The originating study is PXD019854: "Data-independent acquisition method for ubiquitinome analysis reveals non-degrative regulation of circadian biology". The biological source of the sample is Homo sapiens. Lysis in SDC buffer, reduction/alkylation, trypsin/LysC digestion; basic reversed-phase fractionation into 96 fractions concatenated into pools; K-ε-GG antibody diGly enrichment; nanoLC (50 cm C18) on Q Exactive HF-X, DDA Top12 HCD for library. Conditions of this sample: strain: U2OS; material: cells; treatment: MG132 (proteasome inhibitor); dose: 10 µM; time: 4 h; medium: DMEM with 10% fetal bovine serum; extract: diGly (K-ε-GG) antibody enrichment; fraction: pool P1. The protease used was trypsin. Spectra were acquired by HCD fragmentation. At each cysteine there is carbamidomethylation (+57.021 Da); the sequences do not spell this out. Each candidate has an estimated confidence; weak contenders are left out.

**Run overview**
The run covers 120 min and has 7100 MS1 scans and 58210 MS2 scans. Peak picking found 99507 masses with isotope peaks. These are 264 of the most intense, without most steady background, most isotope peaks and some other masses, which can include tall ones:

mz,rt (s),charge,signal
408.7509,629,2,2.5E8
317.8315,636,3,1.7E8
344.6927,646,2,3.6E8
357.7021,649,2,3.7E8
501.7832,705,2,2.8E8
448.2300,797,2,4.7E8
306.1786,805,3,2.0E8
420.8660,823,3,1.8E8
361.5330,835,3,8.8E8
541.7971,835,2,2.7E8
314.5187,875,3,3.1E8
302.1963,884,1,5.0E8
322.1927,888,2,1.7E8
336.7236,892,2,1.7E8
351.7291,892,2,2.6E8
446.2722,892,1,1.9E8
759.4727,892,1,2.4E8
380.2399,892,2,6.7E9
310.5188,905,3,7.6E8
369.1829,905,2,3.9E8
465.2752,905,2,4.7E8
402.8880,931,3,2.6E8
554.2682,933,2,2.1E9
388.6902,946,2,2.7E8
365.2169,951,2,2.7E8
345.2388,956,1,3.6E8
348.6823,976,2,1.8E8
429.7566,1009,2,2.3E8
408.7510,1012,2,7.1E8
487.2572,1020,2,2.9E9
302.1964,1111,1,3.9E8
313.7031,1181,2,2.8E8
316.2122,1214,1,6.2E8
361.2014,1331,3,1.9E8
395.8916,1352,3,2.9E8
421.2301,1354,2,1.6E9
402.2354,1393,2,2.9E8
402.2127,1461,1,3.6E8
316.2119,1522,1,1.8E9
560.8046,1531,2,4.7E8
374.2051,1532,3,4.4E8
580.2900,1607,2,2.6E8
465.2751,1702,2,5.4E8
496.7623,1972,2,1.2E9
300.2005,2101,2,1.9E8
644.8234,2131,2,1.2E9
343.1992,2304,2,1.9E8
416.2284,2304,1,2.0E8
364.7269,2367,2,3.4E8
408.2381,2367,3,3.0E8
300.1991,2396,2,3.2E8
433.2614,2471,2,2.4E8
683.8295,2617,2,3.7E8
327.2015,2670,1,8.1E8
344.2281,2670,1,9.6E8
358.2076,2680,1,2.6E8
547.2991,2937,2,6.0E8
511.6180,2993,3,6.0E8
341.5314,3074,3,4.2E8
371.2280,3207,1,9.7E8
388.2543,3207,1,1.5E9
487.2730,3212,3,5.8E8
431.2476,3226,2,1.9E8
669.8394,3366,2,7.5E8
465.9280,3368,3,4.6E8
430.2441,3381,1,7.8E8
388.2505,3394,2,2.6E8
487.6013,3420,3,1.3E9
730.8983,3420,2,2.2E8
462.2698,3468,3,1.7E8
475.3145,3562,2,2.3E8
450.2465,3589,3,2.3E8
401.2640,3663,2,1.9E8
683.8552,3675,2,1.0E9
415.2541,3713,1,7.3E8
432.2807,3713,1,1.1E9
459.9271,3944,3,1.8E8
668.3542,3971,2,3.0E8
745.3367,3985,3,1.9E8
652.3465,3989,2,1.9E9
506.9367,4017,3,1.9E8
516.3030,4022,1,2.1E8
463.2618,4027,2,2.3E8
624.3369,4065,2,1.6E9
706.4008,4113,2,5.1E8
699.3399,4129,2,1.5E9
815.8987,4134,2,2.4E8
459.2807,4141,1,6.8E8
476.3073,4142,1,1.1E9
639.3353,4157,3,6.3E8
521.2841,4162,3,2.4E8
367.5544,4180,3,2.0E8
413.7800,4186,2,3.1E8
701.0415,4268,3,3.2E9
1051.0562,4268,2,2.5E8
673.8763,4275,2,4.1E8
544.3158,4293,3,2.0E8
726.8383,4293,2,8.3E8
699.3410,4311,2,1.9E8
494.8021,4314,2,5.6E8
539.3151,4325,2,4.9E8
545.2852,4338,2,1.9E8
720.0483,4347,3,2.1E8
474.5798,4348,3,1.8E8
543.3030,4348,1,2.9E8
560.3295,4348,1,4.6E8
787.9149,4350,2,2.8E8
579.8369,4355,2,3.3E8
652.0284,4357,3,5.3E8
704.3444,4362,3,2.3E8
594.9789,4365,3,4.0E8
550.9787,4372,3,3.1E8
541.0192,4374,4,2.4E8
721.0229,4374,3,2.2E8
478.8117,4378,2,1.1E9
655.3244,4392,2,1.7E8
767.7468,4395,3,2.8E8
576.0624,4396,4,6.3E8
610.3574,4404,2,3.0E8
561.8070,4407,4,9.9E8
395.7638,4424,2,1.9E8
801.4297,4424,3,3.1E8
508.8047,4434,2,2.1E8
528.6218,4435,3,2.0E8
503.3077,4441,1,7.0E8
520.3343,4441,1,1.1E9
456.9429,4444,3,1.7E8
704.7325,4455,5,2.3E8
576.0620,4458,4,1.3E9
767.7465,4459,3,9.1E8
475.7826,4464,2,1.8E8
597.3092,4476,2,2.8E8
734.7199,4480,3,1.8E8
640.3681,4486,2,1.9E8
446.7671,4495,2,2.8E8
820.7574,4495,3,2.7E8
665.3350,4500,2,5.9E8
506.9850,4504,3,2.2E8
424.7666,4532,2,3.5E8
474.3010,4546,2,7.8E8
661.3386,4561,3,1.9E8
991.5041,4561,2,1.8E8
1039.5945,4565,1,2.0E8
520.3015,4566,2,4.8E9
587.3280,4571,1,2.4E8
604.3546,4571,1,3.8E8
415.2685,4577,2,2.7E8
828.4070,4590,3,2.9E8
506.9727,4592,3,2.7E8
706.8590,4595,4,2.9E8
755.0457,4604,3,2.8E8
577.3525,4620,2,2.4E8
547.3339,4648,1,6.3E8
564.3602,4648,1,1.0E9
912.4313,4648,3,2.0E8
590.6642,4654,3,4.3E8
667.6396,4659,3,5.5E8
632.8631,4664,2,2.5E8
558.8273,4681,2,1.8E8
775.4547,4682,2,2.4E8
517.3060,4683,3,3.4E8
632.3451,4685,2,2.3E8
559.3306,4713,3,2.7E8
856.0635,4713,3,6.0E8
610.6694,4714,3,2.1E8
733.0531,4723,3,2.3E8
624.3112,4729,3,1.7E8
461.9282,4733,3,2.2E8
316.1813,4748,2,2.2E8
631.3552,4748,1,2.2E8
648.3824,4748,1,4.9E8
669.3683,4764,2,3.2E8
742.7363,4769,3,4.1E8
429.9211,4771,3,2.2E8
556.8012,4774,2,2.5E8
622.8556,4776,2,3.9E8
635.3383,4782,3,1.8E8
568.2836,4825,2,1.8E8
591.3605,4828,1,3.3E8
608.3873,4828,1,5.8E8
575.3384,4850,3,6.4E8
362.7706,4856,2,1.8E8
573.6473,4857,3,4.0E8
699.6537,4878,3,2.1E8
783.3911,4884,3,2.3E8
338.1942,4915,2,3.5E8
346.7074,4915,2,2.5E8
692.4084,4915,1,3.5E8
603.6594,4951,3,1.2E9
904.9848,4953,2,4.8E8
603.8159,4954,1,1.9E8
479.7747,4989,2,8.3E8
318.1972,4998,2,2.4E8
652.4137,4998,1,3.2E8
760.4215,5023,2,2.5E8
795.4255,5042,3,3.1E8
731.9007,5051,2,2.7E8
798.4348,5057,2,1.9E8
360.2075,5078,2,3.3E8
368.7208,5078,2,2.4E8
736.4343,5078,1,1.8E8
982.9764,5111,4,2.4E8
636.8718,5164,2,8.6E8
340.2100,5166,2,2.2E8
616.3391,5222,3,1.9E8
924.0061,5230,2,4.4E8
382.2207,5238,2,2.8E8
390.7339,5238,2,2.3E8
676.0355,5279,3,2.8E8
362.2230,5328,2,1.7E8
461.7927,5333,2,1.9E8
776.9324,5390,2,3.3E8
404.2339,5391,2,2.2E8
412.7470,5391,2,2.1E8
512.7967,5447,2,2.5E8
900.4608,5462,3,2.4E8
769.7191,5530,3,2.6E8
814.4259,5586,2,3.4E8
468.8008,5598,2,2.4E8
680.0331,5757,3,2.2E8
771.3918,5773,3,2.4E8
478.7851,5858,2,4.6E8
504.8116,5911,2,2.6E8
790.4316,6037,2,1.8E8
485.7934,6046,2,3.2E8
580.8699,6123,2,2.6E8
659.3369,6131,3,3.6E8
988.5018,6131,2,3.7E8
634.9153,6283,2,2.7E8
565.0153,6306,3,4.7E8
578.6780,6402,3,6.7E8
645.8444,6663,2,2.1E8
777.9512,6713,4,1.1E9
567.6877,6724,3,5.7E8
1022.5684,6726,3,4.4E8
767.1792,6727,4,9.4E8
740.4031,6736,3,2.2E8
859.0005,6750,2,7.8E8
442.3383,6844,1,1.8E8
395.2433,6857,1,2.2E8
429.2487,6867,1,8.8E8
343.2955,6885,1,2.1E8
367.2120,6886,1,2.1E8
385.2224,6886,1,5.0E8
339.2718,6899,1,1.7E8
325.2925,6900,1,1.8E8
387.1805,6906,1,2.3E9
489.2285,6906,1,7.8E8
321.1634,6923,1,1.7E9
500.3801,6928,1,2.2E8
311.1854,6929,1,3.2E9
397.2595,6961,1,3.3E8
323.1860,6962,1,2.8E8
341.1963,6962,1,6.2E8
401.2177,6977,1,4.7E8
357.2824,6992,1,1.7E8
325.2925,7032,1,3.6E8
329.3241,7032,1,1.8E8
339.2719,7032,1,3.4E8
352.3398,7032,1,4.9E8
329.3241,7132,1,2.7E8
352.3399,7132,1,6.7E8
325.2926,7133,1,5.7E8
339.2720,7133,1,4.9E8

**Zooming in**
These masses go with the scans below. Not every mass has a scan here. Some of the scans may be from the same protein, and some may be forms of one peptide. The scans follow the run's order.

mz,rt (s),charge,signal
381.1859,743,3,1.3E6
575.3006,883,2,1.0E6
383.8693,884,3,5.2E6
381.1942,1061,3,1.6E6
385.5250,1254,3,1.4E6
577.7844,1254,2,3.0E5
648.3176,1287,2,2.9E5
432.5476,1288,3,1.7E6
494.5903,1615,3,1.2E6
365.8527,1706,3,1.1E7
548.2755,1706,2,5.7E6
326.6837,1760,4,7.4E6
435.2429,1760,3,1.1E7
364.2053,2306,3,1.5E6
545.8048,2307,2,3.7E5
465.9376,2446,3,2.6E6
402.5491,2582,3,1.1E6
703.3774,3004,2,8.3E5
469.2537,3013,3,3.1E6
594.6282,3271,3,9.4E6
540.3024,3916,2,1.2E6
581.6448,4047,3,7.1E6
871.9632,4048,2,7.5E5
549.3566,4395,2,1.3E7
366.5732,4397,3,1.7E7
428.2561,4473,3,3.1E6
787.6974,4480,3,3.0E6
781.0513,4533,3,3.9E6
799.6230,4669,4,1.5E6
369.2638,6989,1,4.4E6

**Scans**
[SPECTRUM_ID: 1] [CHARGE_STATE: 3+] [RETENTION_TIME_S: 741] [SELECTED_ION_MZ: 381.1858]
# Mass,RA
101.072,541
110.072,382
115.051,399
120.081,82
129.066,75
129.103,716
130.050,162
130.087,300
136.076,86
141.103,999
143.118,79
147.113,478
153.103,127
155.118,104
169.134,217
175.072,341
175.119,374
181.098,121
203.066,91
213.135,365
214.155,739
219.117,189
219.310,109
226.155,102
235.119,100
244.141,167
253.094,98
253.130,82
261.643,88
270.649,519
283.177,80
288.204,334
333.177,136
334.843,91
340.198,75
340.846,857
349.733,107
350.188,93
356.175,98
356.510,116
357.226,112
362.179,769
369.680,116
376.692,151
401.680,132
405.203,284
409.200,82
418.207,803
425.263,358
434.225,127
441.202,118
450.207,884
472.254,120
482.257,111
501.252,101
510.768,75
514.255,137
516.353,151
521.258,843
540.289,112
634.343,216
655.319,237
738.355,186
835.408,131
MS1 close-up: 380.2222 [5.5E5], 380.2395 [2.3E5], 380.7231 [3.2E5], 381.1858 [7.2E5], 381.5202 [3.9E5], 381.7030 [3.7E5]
Assigned peaks: 110.072 H immonium | 175.119 y1 | 213.135 y3²⁺ | 261.643 y4-H2O²⁺ | 270.649 y4²⁺ | 288.204 y2 | 340.198 b2 | 369.680 y6-CH4SO²⁺ | 401.680 y6²⁺ | 418.207 y7-CH4SO²⁺ | 425.263 y3 | 441.202 y7-H2O²⁺ | 450.207 y7²⁺ | 540.289 y4 | 655.319 y5 | 738.355 y6-CH4SO | 835.408 y7-CH4SO
ID: K(gg)PM(ox)DDHLR (confidence 0.99)
From: Centrosomal protein 20 (CEP20, Q96NB1)

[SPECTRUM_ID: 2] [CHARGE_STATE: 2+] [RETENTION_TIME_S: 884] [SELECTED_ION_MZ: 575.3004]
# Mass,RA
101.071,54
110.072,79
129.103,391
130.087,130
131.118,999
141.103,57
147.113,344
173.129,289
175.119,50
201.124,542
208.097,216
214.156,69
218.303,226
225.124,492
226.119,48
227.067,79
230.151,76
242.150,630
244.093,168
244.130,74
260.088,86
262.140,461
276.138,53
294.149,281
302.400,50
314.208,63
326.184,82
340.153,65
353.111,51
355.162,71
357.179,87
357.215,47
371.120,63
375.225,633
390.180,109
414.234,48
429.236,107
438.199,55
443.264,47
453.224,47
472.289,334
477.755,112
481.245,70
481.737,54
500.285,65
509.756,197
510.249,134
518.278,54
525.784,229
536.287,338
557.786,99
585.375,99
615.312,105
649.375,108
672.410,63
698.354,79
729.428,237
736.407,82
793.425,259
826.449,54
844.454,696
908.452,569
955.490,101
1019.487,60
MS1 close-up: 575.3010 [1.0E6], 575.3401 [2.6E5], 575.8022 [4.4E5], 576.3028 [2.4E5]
Assigned peaks: 101.071 Q immonium | 129.103 y1-H2O | 130.087 y1-NH3 | 147.113 y1 | 214.156 a2 | 225.124 b2-NH3 | 230.151 y2-CH4SO | 242.150 b2 | 260.088 internal-DGS | 276.138 y2-H2O | 294.149 y2 | 340.153 b3-NH3 | 357.179 b3 | 443.264 internal-SIK(gg) | 472.289 y3-CH4SO | 500.285 internal-GSIK(gg) | 509.756 y8-H2O²⁺ | 510.249 y8-NH3²⁺ | 518.278 y3-H2O | 536.287 y3 | 585.375 y4-CH4SO | 649.375 y4 | 672.410 y5-CH4SO | 729.428 y6-CH4SO | 736.407 y5 | 793.425 y6 | 844.454 y7-CH4SO | 908.452 y7 | 1019.487 y8-NH3
ID: LQDGSIK(gg)M(ox)K (confidence 0.99)
From: Protein-L-isoaspartate(D-aspartate) O-methyltransferase (PCMT1, P22061)

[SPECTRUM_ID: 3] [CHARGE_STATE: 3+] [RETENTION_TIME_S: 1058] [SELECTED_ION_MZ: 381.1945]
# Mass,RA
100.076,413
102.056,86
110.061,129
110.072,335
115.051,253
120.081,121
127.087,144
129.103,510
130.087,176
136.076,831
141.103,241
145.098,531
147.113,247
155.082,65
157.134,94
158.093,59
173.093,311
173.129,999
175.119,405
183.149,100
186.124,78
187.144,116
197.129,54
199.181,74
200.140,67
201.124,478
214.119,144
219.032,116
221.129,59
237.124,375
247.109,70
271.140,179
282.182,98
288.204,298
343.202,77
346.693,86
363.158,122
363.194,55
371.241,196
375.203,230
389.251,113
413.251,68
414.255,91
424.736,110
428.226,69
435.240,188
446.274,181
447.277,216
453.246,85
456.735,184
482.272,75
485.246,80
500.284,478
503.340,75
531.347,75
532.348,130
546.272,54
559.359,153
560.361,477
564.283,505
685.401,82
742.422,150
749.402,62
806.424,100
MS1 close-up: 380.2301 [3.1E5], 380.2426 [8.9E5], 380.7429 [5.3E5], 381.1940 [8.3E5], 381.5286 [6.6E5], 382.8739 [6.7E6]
Assigned peaks: 102.056 E immonium | 136.076 Y immonium | 145.098 a2 | 155.082 b2-H2O | 158.093 y1-NH3 | 173.093 b2 | 175.119 y1 | 288.204 y2 | 371.241 y3-CH4SO | 435.240 y3 | 453.246 y6-CH4SO²⁺ | 485.246 y6²⁺ | 500.284 y4-CH4SO | 546.272 y4-H2O | 564.283 y4 | 742.422 y5-CH4SO | 806.424 y5
ID: ATYK(gg)EM(ox)IR (confidence 0.99)
From: Receptor-type tyrosine-protein phosphatase U (PTPRU, Q92729)

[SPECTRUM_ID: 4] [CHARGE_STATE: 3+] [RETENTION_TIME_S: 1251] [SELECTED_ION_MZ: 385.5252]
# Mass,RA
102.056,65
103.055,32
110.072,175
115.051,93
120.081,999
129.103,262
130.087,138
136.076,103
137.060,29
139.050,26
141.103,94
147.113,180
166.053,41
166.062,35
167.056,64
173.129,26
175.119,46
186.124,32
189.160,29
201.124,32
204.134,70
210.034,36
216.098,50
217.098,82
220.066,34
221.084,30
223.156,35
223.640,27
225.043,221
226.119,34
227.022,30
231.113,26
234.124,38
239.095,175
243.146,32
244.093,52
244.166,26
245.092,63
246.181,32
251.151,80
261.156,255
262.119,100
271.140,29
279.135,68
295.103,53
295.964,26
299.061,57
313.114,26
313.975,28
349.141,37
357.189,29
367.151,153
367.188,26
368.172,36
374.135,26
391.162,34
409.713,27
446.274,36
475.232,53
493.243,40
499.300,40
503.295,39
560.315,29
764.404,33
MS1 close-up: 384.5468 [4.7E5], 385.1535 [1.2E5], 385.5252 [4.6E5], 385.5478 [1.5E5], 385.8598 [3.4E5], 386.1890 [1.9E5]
Assigned peaks: 102.056 E immonium | 120.081 F immonium | 129.103 y1-H2O | 130.087 y1-NH3 | 147.113 y1 | 186.124 y2-H2O | 204.134 y2 | 234.124 a2 | 243.146 y3-H2O | 245.092 b2-NH3 | 261.156 y3 | 262.119 b2 | 357.189 internal-K(gg)GG | 374.135 b3-NH3 | 391.162 b3 | 503.295 y4 | 764.404 y6
ID: FNEFNK(gg)GGK (confidence 0.99)
From: Zinc finger protein 37A (ZNF37A, P17032)

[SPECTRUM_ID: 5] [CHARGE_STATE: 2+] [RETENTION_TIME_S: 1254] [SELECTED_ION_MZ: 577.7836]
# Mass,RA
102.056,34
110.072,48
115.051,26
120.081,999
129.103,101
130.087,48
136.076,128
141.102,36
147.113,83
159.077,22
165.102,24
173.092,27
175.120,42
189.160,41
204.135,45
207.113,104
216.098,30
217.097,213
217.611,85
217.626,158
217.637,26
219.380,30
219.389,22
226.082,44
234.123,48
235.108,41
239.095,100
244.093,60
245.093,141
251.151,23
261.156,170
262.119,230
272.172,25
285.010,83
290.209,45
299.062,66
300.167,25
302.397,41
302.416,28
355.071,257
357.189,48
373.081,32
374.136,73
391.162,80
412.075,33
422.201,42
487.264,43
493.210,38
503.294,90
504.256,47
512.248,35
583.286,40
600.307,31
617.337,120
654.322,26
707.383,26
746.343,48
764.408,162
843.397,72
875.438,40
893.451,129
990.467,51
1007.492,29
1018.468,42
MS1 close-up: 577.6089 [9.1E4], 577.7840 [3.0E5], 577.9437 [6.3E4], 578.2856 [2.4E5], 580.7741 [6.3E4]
Same neutral mass as scan 4, in a different charge state and at about the same time. Shared peaks include scan 4's b2, b3, y1, y2, y3, y4 and y6.
Assigned peaks: 102.056 E immonium | 115.051 internal-GG | 120.081 F immonium | 129.103 y1-H2O | 130.087 y1-NH3 | 147.113 y1 | 204.135 y2 | 216.098 internal-NE-CO | 226.082 internal-NE-H2O | 234.123 a2 | 244.093 internal-NE | 245.093 b2-NH3 | 261.156 y3 | 262.119 b2 | 272.172 internal-K(gg)G-CO | 300.167 internal-K(gg)G | 357.189 internal-NK(gg) | 374.136 b3-NH3 | 391.162 b3 | 503.294 y4 | 504.256 internal-FNK(gg) | 600.307 y5-NH3 | 617.337 y5 | 764.408 y6 | 875.438 y7-H2O | 893.451 y7 | 990.467 y8-NH3 | 1007.492 y8
ID: FNEFNK(gg)GGK (confidence 0.99)
From: Zinc finger protein 37A (ZNF37A, P17032)

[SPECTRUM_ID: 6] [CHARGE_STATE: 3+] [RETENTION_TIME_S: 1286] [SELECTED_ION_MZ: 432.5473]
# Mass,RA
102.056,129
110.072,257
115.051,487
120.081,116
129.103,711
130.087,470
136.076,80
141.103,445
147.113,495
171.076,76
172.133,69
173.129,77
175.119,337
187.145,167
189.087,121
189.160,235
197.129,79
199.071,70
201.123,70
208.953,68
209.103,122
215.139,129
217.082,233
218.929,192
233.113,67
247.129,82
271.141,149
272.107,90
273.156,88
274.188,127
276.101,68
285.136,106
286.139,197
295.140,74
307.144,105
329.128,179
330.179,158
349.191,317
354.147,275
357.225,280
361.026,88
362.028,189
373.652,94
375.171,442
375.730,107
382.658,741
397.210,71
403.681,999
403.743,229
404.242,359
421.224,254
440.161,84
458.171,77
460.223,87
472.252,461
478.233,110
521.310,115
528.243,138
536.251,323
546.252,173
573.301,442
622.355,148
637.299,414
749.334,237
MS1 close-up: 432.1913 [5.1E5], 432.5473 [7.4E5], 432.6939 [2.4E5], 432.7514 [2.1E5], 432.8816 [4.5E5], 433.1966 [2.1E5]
Assigned peaks: 102.056 E immonium | 175.119 y1 | 274.188 y2 | 330.179 b2 | 357.225 y3-CH4SO | 421.224 y3 | 472.252 y4-CH4SO | 528.243 b4-H2O | 536.251 y4 | 546.252 b4 | 573.301 y5-CH4SO | 637.299 y5
ID: SK(gg)SEITDM(ox)VR (confidence 0.90)
From: Type II inositol 1,4,5-trisphosphate 5-phosphatase (INPP5B, P32019)

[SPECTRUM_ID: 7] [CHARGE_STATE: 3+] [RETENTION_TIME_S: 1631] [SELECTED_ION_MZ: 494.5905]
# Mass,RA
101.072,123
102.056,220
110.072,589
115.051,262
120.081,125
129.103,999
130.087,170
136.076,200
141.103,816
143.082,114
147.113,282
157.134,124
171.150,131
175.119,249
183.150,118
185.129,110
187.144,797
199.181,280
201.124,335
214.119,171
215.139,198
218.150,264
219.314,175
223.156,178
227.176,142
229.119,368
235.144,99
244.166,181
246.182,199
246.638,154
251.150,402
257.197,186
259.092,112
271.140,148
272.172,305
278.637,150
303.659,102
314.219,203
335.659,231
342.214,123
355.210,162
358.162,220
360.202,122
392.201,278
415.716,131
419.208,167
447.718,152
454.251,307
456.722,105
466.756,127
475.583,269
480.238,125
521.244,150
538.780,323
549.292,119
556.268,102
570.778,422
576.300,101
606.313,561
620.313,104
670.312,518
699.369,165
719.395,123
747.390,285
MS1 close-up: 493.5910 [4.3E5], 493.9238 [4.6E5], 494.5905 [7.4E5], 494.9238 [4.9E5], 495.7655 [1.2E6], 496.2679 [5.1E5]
Assigned peaks: 102.056 E immonium | 110.072 H immonium | 175.119 y1 | 246.638 y4-CH4SO²⁺ | 272.172 y2 | 278.637 y4²⁺ | 303.659 y6-CH4SO²⁺ | 314.219 a2 | 335.659 y6²⁺ | 342.214 b2 | 355.210 y3-CH4SO | 358.162 internal-VEE | 360.202 y7-CH4SO²⁺ | 392.201 y7²⁺ | 419.208 y3 | 447.718 y8-H2O²⁺ | 456.722 y8²⁺ | 521.244 y9²⁺ | 538.780 y10-CH4SO²⁺ | 549.292 y5-CH4SO | 556.268 y4 | 570.778 y10²⁺ | 606.313 y6-CH4SO | 620.313 y11²⁺ | 670.312 y6 | 699.369 b5 | 719.395 y7-CH4SO
ID: K(gg)VVEELGGHM(ox)PR (confidence 0.99)
From: Adenine DNA glycosylase (MUTYH, Q9UIF7)

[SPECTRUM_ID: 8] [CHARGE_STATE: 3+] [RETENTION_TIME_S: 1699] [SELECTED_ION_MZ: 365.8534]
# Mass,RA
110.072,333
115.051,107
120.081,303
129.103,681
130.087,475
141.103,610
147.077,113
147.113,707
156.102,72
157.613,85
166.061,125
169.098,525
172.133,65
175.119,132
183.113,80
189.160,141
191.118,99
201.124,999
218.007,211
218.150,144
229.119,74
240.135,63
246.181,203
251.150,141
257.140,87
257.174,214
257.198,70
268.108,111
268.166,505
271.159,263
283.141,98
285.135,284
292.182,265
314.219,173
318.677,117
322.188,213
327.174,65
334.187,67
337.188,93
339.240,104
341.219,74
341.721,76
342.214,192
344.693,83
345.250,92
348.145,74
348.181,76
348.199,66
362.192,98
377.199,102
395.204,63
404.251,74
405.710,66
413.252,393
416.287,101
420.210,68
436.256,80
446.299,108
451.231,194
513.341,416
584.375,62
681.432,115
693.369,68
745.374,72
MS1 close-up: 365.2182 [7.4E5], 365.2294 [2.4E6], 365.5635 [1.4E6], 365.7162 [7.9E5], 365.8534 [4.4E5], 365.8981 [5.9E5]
Assigned peaks: 120.081 F immonium | 175.119 y1 | 201.124 a2 | 229.119 b2 | 322.188 y2 | 451.231 y3 | 693.369 y4
ID: DLSSK(gg)EFR (confidence 0.99)
From: G/T mismatch-specific thymine DNA glycosylase (TDG, Q13569)

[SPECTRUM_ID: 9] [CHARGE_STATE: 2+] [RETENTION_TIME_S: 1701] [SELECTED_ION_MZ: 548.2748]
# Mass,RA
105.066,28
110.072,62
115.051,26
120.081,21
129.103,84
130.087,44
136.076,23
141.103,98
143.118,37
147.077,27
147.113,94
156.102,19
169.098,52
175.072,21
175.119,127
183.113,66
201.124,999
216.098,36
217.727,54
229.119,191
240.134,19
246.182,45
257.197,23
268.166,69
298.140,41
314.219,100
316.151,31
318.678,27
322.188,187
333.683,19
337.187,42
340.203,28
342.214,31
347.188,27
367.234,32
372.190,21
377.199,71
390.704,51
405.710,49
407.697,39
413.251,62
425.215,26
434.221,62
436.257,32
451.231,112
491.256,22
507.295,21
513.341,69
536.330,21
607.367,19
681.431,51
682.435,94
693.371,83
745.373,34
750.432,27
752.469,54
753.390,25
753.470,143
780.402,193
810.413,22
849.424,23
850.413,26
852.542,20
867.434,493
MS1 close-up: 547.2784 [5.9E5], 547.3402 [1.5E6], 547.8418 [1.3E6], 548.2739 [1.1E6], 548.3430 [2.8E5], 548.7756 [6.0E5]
Same neutral mass as scan 8, at another charge and at about the same time. Shared peaks include that scan's b2, y1, y2, y3 and y4.
Assigned peaks: 120.081 F immonium | 147.077 internal-SS-CO | 175.072 internal-SS | 175.119 y1 | 201.124 a2 | 229.119 b2 | 298.140 b3-H2O | 316.151 b3 | 322.188 y2 | 347.188 y4²⁺ | 372.190 internal-K(gg)E | 390.704 y5²⁺ | 425.215 y6-H2O²⁺ | 434.221 y6²⁺ | 451.231 y3 | 693.371 y4 | 780.402 y5 | 849.424 y6-H2O | 850.413 y6-NH3 | 867.434 y6
ID: DLSSK(gg)EFR (confidence 0.99)
From: G/T mismatch-specific thymine DNA glycosylase (TDG, Q13569)

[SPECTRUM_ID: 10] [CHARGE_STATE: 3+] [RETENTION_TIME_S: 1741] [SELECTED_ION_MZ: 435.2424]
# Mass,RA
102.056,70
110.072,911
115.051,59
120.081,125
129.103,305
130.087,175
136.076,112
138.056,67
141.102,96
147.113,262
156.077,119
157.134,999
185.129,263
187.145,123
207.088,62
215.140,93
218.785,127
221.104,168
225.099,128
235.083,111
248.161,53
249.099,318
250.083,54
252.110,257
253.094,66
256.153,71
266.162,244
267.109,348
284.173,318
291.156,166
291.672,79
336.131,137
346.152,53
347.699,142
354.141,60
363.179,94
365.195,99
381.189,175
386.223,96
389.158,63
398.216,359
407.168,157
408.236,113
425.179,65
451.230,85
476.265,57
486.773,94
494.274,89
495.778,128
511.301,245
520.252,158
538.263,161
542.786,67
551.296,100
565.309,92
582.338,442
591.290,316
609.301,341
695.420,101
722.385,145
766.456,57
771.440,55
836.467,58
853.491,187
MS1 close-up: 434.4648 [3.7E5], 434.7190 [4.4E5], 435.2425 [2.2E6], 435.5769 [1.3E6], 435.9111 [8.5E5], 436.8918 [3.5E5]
Assigned peaks: 102.056 E immonium | 110.072 H immonium | 129.103 y1-H2O | 130.087 y1-NH3 | 147.113 y1 | 157.134 a2 | 185.129 b2 | 207.088 internal-HS-H2O | 225.099 internal-HS | 249.099 internal-EH-H2O | 252.110 internal-NH | 256.153 y4²⁺ | 266.162 y2-H2O | 267.109 internal-EH | 284.173 y2 | 291.672 y5²⁺ | 336.131 internal-EHS-H2O | 354.141 internal-EHS | 365.195 internal-INH | 381.189 y3-NH3 | 398.216 y3 | 425.179 internal-EHSA | 451.230 b4 | 486.773 y9-H2O²⁺ | 494.274 y4-NH3 | 495.778 y9²⁺ | 511.301 y4 | 520.252 b5-H2O | 538.263 b5 | 551.296 y10-H2O²⁺ | 565.309 y5-NH3 | 582.338 y5 | 591.290 b6-H2O | 609.301 b6 | 695.420 y6 | 722.385 b7 | 766.456 y7 | 836.467 y8-NH3 | 853.491 y8
ID: ALEHSALAINHK (confidence 0.99)
From: CTP synthase 1 (CTPS1, P17812) (or a close relative)

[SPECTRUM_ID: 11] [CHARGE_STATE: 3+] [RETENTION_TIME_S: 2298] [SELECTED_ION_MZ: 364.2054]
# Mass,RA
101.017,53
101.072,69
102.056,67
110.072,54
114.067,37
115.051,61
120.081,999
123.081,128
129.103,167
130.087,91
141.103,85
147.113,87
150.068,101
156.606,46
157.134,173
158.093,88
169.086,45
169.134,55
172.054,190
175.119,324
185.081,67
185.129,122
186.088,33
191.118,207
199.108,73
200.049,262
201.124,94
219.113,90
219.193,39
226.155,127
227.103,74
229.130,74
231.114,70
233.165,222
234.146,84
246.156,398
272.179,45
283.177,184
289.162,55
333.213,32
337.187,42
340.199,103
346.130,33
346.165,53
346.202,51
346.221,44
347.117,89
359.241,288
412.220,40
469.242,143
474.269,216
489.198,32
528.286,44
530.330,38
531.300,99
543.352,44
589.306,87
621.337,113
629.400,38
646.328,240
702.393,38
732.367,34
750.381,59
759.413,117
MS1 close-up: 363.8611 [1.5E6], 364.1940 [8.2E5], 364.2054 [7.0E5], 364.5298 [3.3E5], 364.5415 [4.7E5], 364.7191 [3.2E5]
Assigned peaks: 120.081 F immonium | 157.134 a2 | 158.093 y1-NH3 | 175.119 y1 | 185.129 b2 | 289.162 y2 | 531.300 y3 | 646.328 y4 | 759.413 y5
ID: IAFIDK(gg)NR (confidence 0.95)
From: Intraflagellar transport protein 80 homolog (IFT80, Q9P2H3)

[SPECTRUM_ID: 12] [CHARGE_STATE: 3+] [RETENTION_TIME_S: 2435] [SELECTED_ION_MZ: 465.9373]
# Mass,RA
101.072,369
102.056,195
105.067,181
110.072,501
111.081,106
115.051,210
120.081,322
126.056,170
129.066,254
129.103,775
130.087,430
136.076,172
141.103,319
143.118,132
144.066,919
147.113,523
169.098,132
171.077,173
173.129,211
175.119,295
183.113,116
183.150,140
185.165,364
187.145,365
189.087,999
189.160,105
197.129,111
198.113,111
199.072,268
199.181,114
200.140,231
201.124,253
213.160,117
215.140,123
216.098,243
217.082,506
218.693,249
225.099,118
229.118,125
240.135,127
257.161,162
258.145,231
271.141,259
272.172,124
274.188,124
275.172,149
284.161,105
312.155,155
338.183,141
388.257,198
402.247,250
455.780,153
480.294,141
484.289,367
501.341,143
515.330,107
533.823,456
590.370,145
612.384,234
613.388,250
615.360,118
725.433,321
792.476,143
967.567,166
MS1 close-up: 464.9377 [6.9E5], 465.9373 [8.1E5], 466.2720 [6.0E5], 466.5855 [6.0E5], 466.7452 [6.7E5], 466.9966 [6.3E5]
Assigned peaks: 101.072 Q immonium | 110.072 H immonium | 129.103 y1-H2O | 130.087 y1-NH3 | 147.113 y1 | 189.087 a2 | 199.072 b2-H2O | 217.082 b2 | 257.161 y2-H2O | 258.145 y2-NH3 | 275.172 y2 | 312.155 b3-H2O | 338.183 internal-SHL | 388.257 y3 | 484.289 y7²⁺ | 501.341 y4 | 533.823 y8²⁺ | 590.370 y9²⁺ | 725.433 y6 | 967.567 y7
ID: DTIVK(gg)SHLLQK (confidence 0.99)
From: Type II inositol 1,4,5-trisphosphate 5-phosphatase (INPP5B, P32019)

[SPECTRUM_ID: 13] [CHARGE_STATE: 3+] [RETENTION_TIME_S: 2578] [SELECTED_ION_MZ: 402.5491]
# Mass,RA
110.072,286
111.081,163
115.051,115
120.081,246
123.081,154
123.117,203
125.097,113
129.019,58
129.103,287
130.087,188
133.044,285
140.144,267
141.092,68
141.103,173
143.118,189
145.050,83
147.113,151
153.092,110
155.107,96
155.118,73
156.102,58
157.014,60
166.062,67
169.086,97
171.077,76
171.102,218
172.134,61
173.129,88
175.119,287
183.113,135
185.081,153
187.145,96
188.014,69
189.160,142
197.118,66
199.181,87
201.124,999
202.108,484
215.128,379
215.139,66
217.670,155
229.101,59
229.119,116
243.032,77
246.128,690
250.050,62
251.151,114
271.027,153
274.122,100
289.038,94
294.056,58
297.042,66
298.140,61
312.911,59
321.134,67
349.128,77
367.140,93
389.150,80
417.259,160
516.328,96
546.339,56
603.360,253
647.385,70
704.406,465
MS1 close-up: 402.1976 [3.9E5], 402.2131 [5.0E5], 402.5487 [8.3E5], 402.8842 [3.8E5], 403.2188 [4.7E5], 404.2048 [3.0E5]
Assigned peaks: 133.044 C(cam) immonium | 175.119 y1 | 201.124 a2 | 229.119 b2 | 389.150 b3 | 417.259 y2 | 516.328 y3 | 603.360 y4 | 704.406 y5
ID: DLCITSVK(gg)R (confidence 0.95)
From: Intraflagellar transport protein 80 homolog (IFT80, Q9P2H3)

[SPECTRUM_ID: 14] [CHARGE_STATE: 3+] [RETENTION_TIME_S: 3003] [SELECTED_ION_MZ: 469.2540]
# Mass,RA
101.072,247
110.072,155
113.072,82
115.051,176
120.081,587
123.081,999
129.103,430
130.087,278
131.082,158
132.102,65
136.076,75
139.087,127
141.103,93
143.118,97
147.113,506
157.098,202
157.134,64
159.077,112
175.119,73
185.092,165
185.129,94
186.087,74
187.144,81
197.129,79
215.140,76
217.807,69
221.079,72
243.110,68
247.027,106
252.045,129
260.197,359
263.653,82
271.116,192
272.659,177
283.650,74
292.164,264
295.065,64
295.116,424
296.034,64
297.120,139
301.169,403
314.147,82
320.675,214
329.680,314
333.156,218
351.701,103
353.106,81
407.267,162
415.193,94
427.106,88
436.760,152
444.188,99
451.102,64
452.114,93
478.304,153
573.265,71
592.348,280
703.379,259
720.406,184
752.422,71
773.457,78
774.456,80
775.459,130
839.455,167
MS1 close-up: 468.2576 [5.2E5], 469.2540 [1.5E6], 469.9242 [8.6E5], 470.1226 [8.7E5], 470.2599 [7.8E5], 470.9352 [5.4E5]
Assigned peaks: 101.072 Q immonium | 120.081 F immonium | 129.103 y1-H2O | 130.087 y1-NH3 | 131.082 a2 | 147.113 y1 | 159.077 b2 | 260.197 y2 | 314.147 internal-QNA | 333.156 internal-NAF | 407.267 y3 | 415.193 internal-K(gg)DG | 478.304 y4 | 573.265 b5 | 592.348 y5 | 703.379 y6-NH3 | 720.406 y6
ID: GTK(gg)DGIQNAFLK (confidence 0.99)
From: Centrosomal protein 20 (CEP20, Q96NB1)

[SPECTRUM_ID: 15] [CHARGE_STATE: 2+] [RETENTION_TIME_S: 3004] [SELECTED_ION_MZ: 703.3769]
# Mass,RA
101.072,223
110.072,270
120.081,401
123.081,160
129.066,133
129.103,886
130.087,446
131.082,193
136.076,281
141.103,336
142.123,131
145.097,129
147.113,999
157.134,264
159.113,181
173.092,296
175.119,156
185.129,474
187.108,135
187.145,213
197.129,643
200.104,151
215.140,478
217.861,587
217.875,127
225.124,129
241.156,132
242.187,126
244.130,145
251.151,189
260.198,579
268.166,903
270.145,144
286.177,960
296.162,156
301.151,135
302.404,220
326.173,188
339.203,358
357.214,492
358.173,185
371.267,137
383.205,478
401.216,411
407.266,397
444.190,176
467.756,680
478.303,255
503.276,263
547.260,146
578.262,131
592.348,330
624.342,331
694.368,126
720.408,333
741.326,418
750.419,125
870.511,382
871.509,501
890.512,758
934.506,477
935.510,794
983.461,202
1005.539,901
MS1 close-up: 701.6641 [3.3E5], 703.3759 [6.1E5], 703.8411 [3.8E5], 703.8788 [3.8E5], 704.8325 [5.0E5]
The same neutral mass as scan 14, at another charge and at about the same time. The peaks in common include that scan's y1, y2, y3, y4, y5 and y6.
Assigned peaks: 101.072 Q immonium | 120.081 F immonium | 129.103 y1-H2O | 130.087 y1-NH3 | 131.082 a2 | 147.113 y1 | 242.187 y2-H2O | 260.198 y2 | 383.205 b3-H2O | 401.216 b3 | 407.266 y3 | 478.303 y4 | 503.276 y9²⁺ | 592.348 y5 | 624.342 y10²⁺ | 694.368 prec-H2O²⁺ | 720.408 y6 | 890.512 y8 | 1005.539 y9
ID: GTK(gg)DGIQNAFLK (confidence 0.99)
From: Centrosomal protein 20 (CEP20, Q96NB1)

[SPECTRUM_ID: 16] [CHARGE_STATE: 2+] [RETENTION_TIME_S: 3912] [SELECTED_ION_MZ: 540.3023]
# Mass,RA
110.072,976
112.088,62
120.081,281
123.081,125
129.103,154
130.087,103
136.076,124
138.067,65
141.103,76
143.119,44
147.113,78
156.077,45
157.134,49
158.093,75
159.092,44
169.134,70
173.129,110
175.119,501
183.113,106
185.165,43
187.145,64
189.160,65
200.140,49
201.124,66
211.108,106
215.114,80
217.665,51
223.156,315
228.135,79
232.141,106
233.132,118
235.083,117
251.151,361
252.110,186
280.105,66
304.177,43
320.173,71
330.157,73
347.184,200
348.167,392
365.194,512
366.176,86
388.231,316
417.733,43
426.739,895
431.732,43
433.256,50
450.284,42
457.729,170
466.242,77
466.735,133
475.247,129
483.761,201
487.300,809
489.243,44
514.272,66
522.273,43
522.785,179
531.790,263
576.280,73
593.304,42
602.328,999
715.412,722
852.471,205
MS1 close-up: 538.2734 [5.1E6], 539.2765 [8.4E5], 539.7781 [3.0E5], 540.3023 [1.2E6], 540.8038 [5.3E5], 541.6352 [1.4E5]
Assigned peaks: 110.072 H immonium | 112.088 R-NH3 immonium | 158.093 y1-NH3 | 175.119 y1 | 200.140 a2 | 211.108 b2-NH3 | 215.114 y2-NH3 | 223.156 internal-HL-CO | 228.135 b2 | 232.141 y2 | 251.151 internal-HL | 252.110 internal-NH | 347.184 b3-H2O | 348.167 b3-NH3 | 365.194 b3 | 366.176 internal-HLD | 388.231 y4 | 417.733 y8-H2O²⁺ | 426.739 y8²⁺ | 475.247 y9-NH3²⁺ | 483.761 y9²⁺ | 487.300 y5 | 531.790 prec-NH3²⁺ | 576.280 b5-NH3 | 593.304 b5 | 602.328 y6 | 715.412 y7 | 852.471 y8
ID: LNHLDVGVGR (confidence 0.99)
From: Metal cation symporter ZIP14 (SLC39A14, Q15043)

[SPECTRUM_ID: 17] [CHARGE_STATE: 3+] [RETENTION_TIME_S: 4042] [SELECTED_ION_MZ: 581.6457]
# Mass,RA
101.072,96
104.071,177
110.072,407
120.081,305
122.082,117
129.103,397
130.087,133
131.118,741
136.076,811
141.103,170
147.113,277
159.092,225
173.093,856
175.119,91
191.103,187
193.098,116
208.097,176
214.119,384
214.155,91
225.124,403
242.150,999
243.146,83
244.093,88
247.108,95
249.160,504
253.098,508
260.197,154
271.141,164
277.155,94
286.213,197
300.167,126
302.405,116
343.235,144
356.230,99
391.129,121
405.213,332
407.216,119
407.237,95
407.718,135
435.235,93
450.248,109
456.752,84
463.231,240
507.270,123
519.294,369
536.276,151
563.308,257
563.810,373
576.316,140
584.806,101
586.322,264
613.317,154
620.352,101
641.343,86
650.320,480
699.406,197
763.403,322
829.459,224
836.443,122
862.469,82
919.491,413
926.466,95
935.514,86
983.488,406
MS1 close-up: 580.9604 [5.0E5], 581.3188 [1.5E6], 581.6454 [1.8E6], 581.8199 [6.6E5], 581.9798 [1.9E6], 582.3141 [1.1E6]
Assigned peaks: 101.072 Q immonium | 129.103 y1-H2O | 130.087 y1-NH3 | 136.076 Y immonium | 147.113 y1 | 214.155 a2 | 225.124 b2-NH3 | 242.150 b2 | 260.197 y2 | 343.235 y3-CH4SO | 391.129 internal-NEM(ox) | 405.213 b3 | 407.237 y3 | 463.231 internal-K(gg)GY | 519.294 internal-YLK(gg) | 536.276 y4 | 576.316 internal-YLK(gg)G | 586.322 y5-CH4SO | 613.317 y9²⁺ | 650.320 y5 | 699.406 y6-CH4SO | 763.403 y6 | 862.469 y7-CH4SO | 919.491 y8-CH4SO | 926.466 y7 | 983.488 y8
ID: IQYLK(gg)GYINEM(ox)LK (confidence 0.99)
From: Lactase-like protein (LCTL, Q6UWM7)

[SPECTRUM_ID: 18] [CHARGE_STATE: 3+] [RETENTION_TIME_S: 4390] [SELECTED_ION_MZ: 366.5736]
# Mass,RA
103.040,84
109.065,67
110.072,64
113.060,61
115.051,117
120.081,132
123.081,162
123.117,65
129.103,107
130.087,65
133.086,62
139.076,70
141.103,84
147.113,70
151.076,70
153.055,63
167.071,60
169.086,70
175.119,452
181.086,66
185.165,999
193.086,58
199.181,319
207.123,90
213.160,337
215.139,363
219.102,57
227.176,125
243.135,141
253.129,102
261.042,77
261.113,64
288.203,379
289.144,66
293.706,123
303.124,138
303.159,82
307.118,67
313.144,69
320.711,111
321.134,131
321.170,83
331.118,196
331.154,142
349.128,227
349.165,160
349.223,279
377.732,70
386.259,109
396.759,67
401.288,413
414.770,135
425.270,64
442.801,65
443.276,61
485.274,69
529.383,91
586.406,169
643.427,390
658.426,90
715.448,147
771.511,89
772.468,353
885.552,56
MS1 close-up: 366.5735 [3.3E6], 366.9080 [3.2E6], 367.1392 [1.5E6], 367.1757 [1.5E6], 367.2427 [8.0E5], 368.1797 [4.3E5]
Assigned peaks: 175.119 y1 | 185.165 a2 | 199.181 internal-LL-CO | 213.160 b2 | 215.139 internal-LE-CO | 227.176 internal-LL | 243.135 internal-LE | 288.203 y2 | 377.732 y5-H2O²⁺ | 401.288 y3 | 443.276 y6²⁺ | 485.274 internal-LEK(gg) | 643.427 y4 | 772.468 y5 | 885.552 y6
ID: VLLEK(gg)LLR (confidence 0.99)
From: Fatty acyl-CoA reductase 1 (FAR1, Q8WVX9)

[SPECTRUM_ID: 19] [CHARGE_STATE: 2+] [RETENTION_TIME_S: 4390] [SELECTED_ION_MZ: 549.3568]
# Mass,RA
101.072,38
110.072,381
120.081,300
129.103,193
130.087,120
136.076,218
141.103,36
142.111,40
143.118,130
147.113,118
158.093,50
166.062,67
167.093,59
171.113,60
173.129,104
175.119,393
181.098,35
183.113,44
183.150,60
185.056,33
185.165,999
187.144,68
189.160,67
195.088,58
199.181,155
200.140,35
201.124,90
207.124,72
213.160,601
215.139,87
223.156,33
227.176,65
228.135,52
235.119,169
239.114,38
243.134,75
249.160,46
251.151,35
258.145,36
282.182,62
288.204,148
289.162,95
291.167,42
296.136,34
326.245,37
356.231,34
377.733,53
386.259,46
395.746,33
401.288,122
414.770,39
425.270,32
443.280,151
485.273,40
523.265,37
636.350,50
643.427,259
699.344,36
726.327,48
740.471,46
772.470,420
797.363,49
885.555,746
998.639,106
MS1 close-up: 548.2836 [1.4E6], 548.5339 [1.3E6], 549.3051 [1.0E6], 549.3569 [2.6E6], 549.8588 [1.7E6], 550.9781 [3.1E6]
The same neutral mass as scan 18, at another charge and at about the same time. The peaks in common include that scan's b2, y1, y2, y3, y4, y5, y6 and y6²⁺.
Assigned peaks: 158.093 y1-NH3 | 175.119 y1 | 185.165 a2 | 199.181 internal-LL-CO | 213.160 b2 | 215.139 internal-LE-CO | 227.176 internal-LL | 243.134 internal-LE | 288.204 y2 | 326.245 b3 | 356.231 internal-K(gg)L | 377.733 y5-H2O²⁺ | 401.288 y3 | 443.280 y6²⁺ | 485.273 internal-LEK(gg) | 643.427 y4 | 772.470 y5 | 885.555 y6 | 998.639 y7
ID: VLLEK(gg)LLR (confidence 0.99)
From: Fatty acyl-CoA reductase 1 (FAR1, Q8WVX9)

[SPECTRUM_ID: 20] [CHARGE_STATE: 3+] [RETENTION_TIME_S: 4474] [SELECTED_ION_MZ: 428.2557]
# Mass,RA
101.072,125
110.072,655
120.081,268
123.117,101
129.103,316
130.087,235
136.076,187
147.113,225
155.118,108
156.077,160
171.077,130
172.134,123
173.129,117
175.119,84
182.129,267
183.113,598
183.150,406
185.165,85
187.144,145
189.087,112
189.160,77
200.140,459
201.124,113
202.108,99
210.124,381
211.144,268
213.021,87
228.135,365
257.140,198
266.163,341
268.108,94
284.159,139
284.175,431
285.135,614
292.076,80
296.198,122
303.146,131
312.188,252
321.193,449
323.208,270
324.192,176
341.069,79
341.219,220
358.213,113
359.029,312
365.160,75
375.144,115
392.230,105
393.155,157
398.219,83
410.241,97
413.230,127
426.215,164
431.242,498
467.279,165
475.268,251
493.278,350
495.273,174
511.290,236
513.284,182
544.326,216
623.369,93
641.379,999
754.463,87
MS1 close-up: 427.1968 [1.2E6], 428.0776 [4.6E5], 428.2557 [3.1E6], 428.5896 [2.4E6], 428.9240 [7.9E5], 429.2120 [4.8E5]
Assigned peaks: 101.072 a1 | 110.072 H immonium | 120.081 F immonium | 129.103 y1-H2O | 130.087 y1-NH3 | 147.113 y1 | 171.077 internal-ST-H2O | 173.129 internal-IS-CO | 183.113 internal-IS-H2O | 183.150 internal-LP-CO | 189.087 internal-ST | 200.140 a2 | 201.124 internal-IS | 210.124 b2-H2O | 211.144 internal-LP | 228.135 b2 | 257.140 internal-FH-CO | 266.163 y2-H2O | 284.175 y2 | 285.135 internal-FH | 321.193 y5²⁺ | 323.208 b3-H2O | 324.192 b3-NH3 | 341.219 b3 | 358.213 internal-PIF | 398.219 internal-IFH | 410.241 b4-H2O | 413.230 y3-H2O | 431.242 y3 | 495.273 internal-PIFH | 511.290 b5-H2O | 544.326 y4 | 641.379 y5 | 754.463 y6
ID: QVISTLPIFHK (confidence 0.99)
From: Type II inositol 1,4,5-trisphosphate 5-phosphatase (INPP5B, P32019)

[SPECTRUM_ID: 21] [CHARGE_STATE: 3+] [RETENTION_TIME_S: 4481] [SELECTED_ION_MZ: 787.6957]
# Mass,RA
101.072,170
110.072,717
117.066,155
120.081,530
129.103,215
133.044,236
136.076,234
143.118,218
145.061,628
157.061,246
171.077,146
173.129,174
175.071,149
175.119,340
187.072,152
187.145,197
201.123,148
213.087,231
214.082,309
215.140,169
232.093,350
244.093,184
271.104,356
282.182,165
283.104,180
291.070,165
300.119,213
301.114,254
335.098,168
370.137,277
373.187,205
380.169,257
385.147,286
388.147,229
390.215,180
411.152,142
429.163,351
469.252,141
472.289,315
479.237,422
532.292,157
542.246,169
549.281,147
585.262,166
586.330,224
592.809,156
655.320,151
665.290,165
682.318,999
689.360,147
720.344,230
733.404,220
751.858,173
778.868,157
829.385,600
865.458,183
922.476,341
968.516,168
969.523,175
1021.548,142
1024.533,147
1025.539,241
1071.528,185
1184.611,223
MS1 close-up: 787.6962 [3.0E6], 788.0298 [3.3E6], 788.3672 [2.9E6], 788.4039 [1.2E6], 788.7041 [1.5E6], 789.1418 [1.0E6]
Assigned peaks: 110.072 H immonium | 117.066 a2 | 120.081 F immonium | 145.061 b2 | 214.082 b3-H2O | 232.093 b3 | 271.104 y2 | 300.119 internal-SPD | 301.114 b4-H2O | 385.147 y3 | 388.147 b5-H2O | 429.163 internal-PDSE | 542.246 internal-PDSEI | 549.281 internal-PSINH | 585.262 y5 | 592.809 y9²⁺ | 665.290 y6-NH3 | 682.318 y6 | 829.385 y7 | 1071.528 y8 | 1184.611 y9
ID: SGSSSPDSEITELK(gg)FPSINHD (confidence 0.90)
From: CTP synthase 1 (CTPS1, P17812)

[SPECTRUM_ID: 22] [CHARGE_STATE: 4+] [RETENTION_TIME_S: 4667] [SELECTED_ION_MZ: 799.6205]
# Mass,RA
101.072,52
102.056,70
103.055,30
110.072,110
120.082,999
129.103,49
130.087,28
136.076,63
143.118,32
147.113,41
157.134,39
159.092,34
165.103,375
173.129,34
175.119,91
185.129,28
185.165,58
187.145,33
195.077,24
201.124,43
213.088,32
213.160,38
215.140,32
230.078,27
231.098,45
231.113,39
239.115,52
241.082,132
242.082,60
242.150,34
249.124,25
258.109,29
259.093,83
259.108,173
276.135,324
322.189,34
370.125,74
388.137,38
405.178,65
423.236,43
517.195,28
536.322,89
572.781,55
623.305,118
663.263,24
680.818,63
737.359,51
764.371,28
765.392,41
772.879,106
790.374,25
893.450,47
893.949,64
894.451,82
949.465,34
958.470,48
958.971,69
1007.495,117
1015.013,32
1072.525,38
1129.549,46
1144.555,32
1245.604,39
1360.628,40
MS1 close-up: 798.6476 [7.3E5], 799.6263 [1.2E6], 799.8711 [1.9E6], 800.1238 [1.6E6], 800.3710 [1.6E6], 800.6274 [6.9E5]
Assigned peaks: 101.072 Q immonium | 102.056 E immonium | 110.072 H immonium | 120.082 F immonium | 157.134 internal-AI-CO | 175.119 y1 | 185.129 internal-AI | 187.145 internal-LT-CO | 215.140 internal-LT | 230.078 internal-ND | 231.098 internal-EE-CO | 231.113 internal-TF-H2O | 239.115 internal-TH | 241.082 internal-EE-H2O | 249.124 internal-TF | 258.109 internal-QE | 259.093 internal-EE | 259.108 b2-NH3 | 276.135 b2 | 322.189 y2 | 370.125 internal-EEE-H2O | 388.137 internal-EEE | 405.178 b3 | 423.236 y3 | 517.195 b4-NH3 | 536.322 y4 | 572.781 y9²⁺ | 623.305 y10²⁺ | 663.263 b5 | 680.818 y11²⁺ | 737.359 y12²⁺ | 764.371 y13-NH3²⁺ | 765.392 y6 | 772.879 y13²⁺ | 893.450 y7 | 893.949 y14²⁺ | 894.451 y14²⁺ isotope | 949.465 y15-H2O²⁺ | 958.470 y15²⁺ | 958.971 y15²⁺ isotope | 1007.495 y8 | 1015.013 y16²⁺ | 1072.525 y17²⁺ | 1129.549 y18²⁺ | 1144.555 y9 | 1245.604 y10 | 1360.628 y11
ID: FQEEEFQNDIEK(gg)AIDTHNQNDLTFR (confidence 0.99)
From: U6 snRNA (guanine-N(2))-methyltransferase THUMPD2 (THUMPD2, Q9BTF0)

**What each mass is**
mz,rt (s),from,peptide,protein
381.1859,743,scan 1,K(gg)PM(ox)DDHLR,CEP20
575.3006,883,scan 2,LQDGSIK(gg)M(ox)K,PCMT1
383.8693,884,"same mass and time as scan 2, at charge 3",LQDGSIK(gg)M(ox)K,PCMT1
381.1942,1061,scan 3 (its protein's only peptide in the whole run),ATYK(gg)EM(ox)IR,PTPRU (rests on one peptide)
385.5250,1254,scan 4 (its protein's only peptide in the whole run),FNEFNK(gg)GGK,ZNF37A (rests on one peptide)
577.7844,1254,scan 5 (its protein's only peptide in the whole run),FNEFNK(gg)GGK,ZNF37A (rests on one peptide)
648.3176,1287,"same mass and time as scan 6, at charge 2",SK(gg)SEITDM(ox)VR,INPP5B
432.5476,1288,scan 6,SK(gg)SEITDM(ox)VR,INPP5B
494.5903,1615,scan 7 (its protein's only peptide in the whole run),K(gg)VVEELGGHM(ox)PR,MUTYH (rests on one peptide)
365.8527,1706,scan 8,DLSSK(gg)EFR,TDG
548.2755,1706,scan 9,DLSSK(gg)EFR,TDG
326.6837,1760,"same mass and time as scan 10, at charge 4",ALEHSALAINHK,CTPS1 (or a close relative)
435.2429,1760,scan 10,ALEHSALAINHK,CTPS1 (or a close relative)
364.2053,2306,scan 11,IAFIDK(gg)NR,IFT80
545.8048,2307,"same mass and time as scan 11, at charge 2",IAFIDK(gg)NR,IFT80
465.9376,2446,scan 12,DTIVK(gg)SHLLQK,INPP5B
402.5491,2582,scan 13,DLCITSVK(gg)R,IFT80
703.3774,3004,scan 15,GTK(gg)DGIQNAFLK,CEP20
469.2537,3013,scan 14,GTK(gg)DGIQNAFLK,CEP20
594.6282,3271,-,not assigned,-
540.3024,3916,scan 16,LNHLDVGVGR,SLC39A14
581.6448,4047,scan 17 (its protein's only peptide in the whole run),IQYLK(gg)GYINEM(ox)LK,LCTL (rests on one peptide)
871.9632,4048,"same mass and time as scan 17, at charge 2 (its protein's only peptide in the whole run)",IQYLK(gg)GYINEM(ox)LK,LCTL (rests on one peptide)
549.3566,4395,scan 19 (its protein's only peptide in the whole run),VLLEK(gg)LLR,FAR1 (rests on one peptide)
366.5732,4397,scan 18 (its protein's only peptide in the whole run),VLLEK(gg)LLR,FAR1 (rests on one peptide)
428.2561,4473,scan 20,QVISTLPIFHK,INPP5B
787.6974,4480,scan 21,SGSSSPDSEITELK(gg)FPSINHD,CTPS1
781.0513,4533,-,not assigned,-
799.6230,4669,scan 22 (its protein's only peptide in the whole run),FQEEEFQNDIEK(gg)AIDTHNQNDLTFR,THUMPD2 (rests on one peptide)
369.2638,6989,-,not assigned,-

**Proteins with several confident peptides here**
- Scans 1, 14 and 15: 2 peptides of Centrosomal protein 20 (CEP20, Q96NB1). These scans cover residues 117-128 and 147-154 of its 174 residues.
- Scans 6, 12 and 20: 3 peptides of Type II inositol 1,4,5-trisphosphate 5-phosphatase (INPP5B, P32019). These scans cover residues 294-303, 325-335 and 918-928 of its 993 residues.
- Scans 10 and 21: 2 peptides of CTP synthase 1 (CTPS1, P17812). These scans cover residues 320-331 and 571-591 of its 591 residues. 1 of the peptides could also come from a close relative.
- Scans 11 and 13: 2 peptides of Intraflagellar transport protein 80 homolog (IFT80, Q9P2H3). These scans cover residues 479-495 of its 777 residues.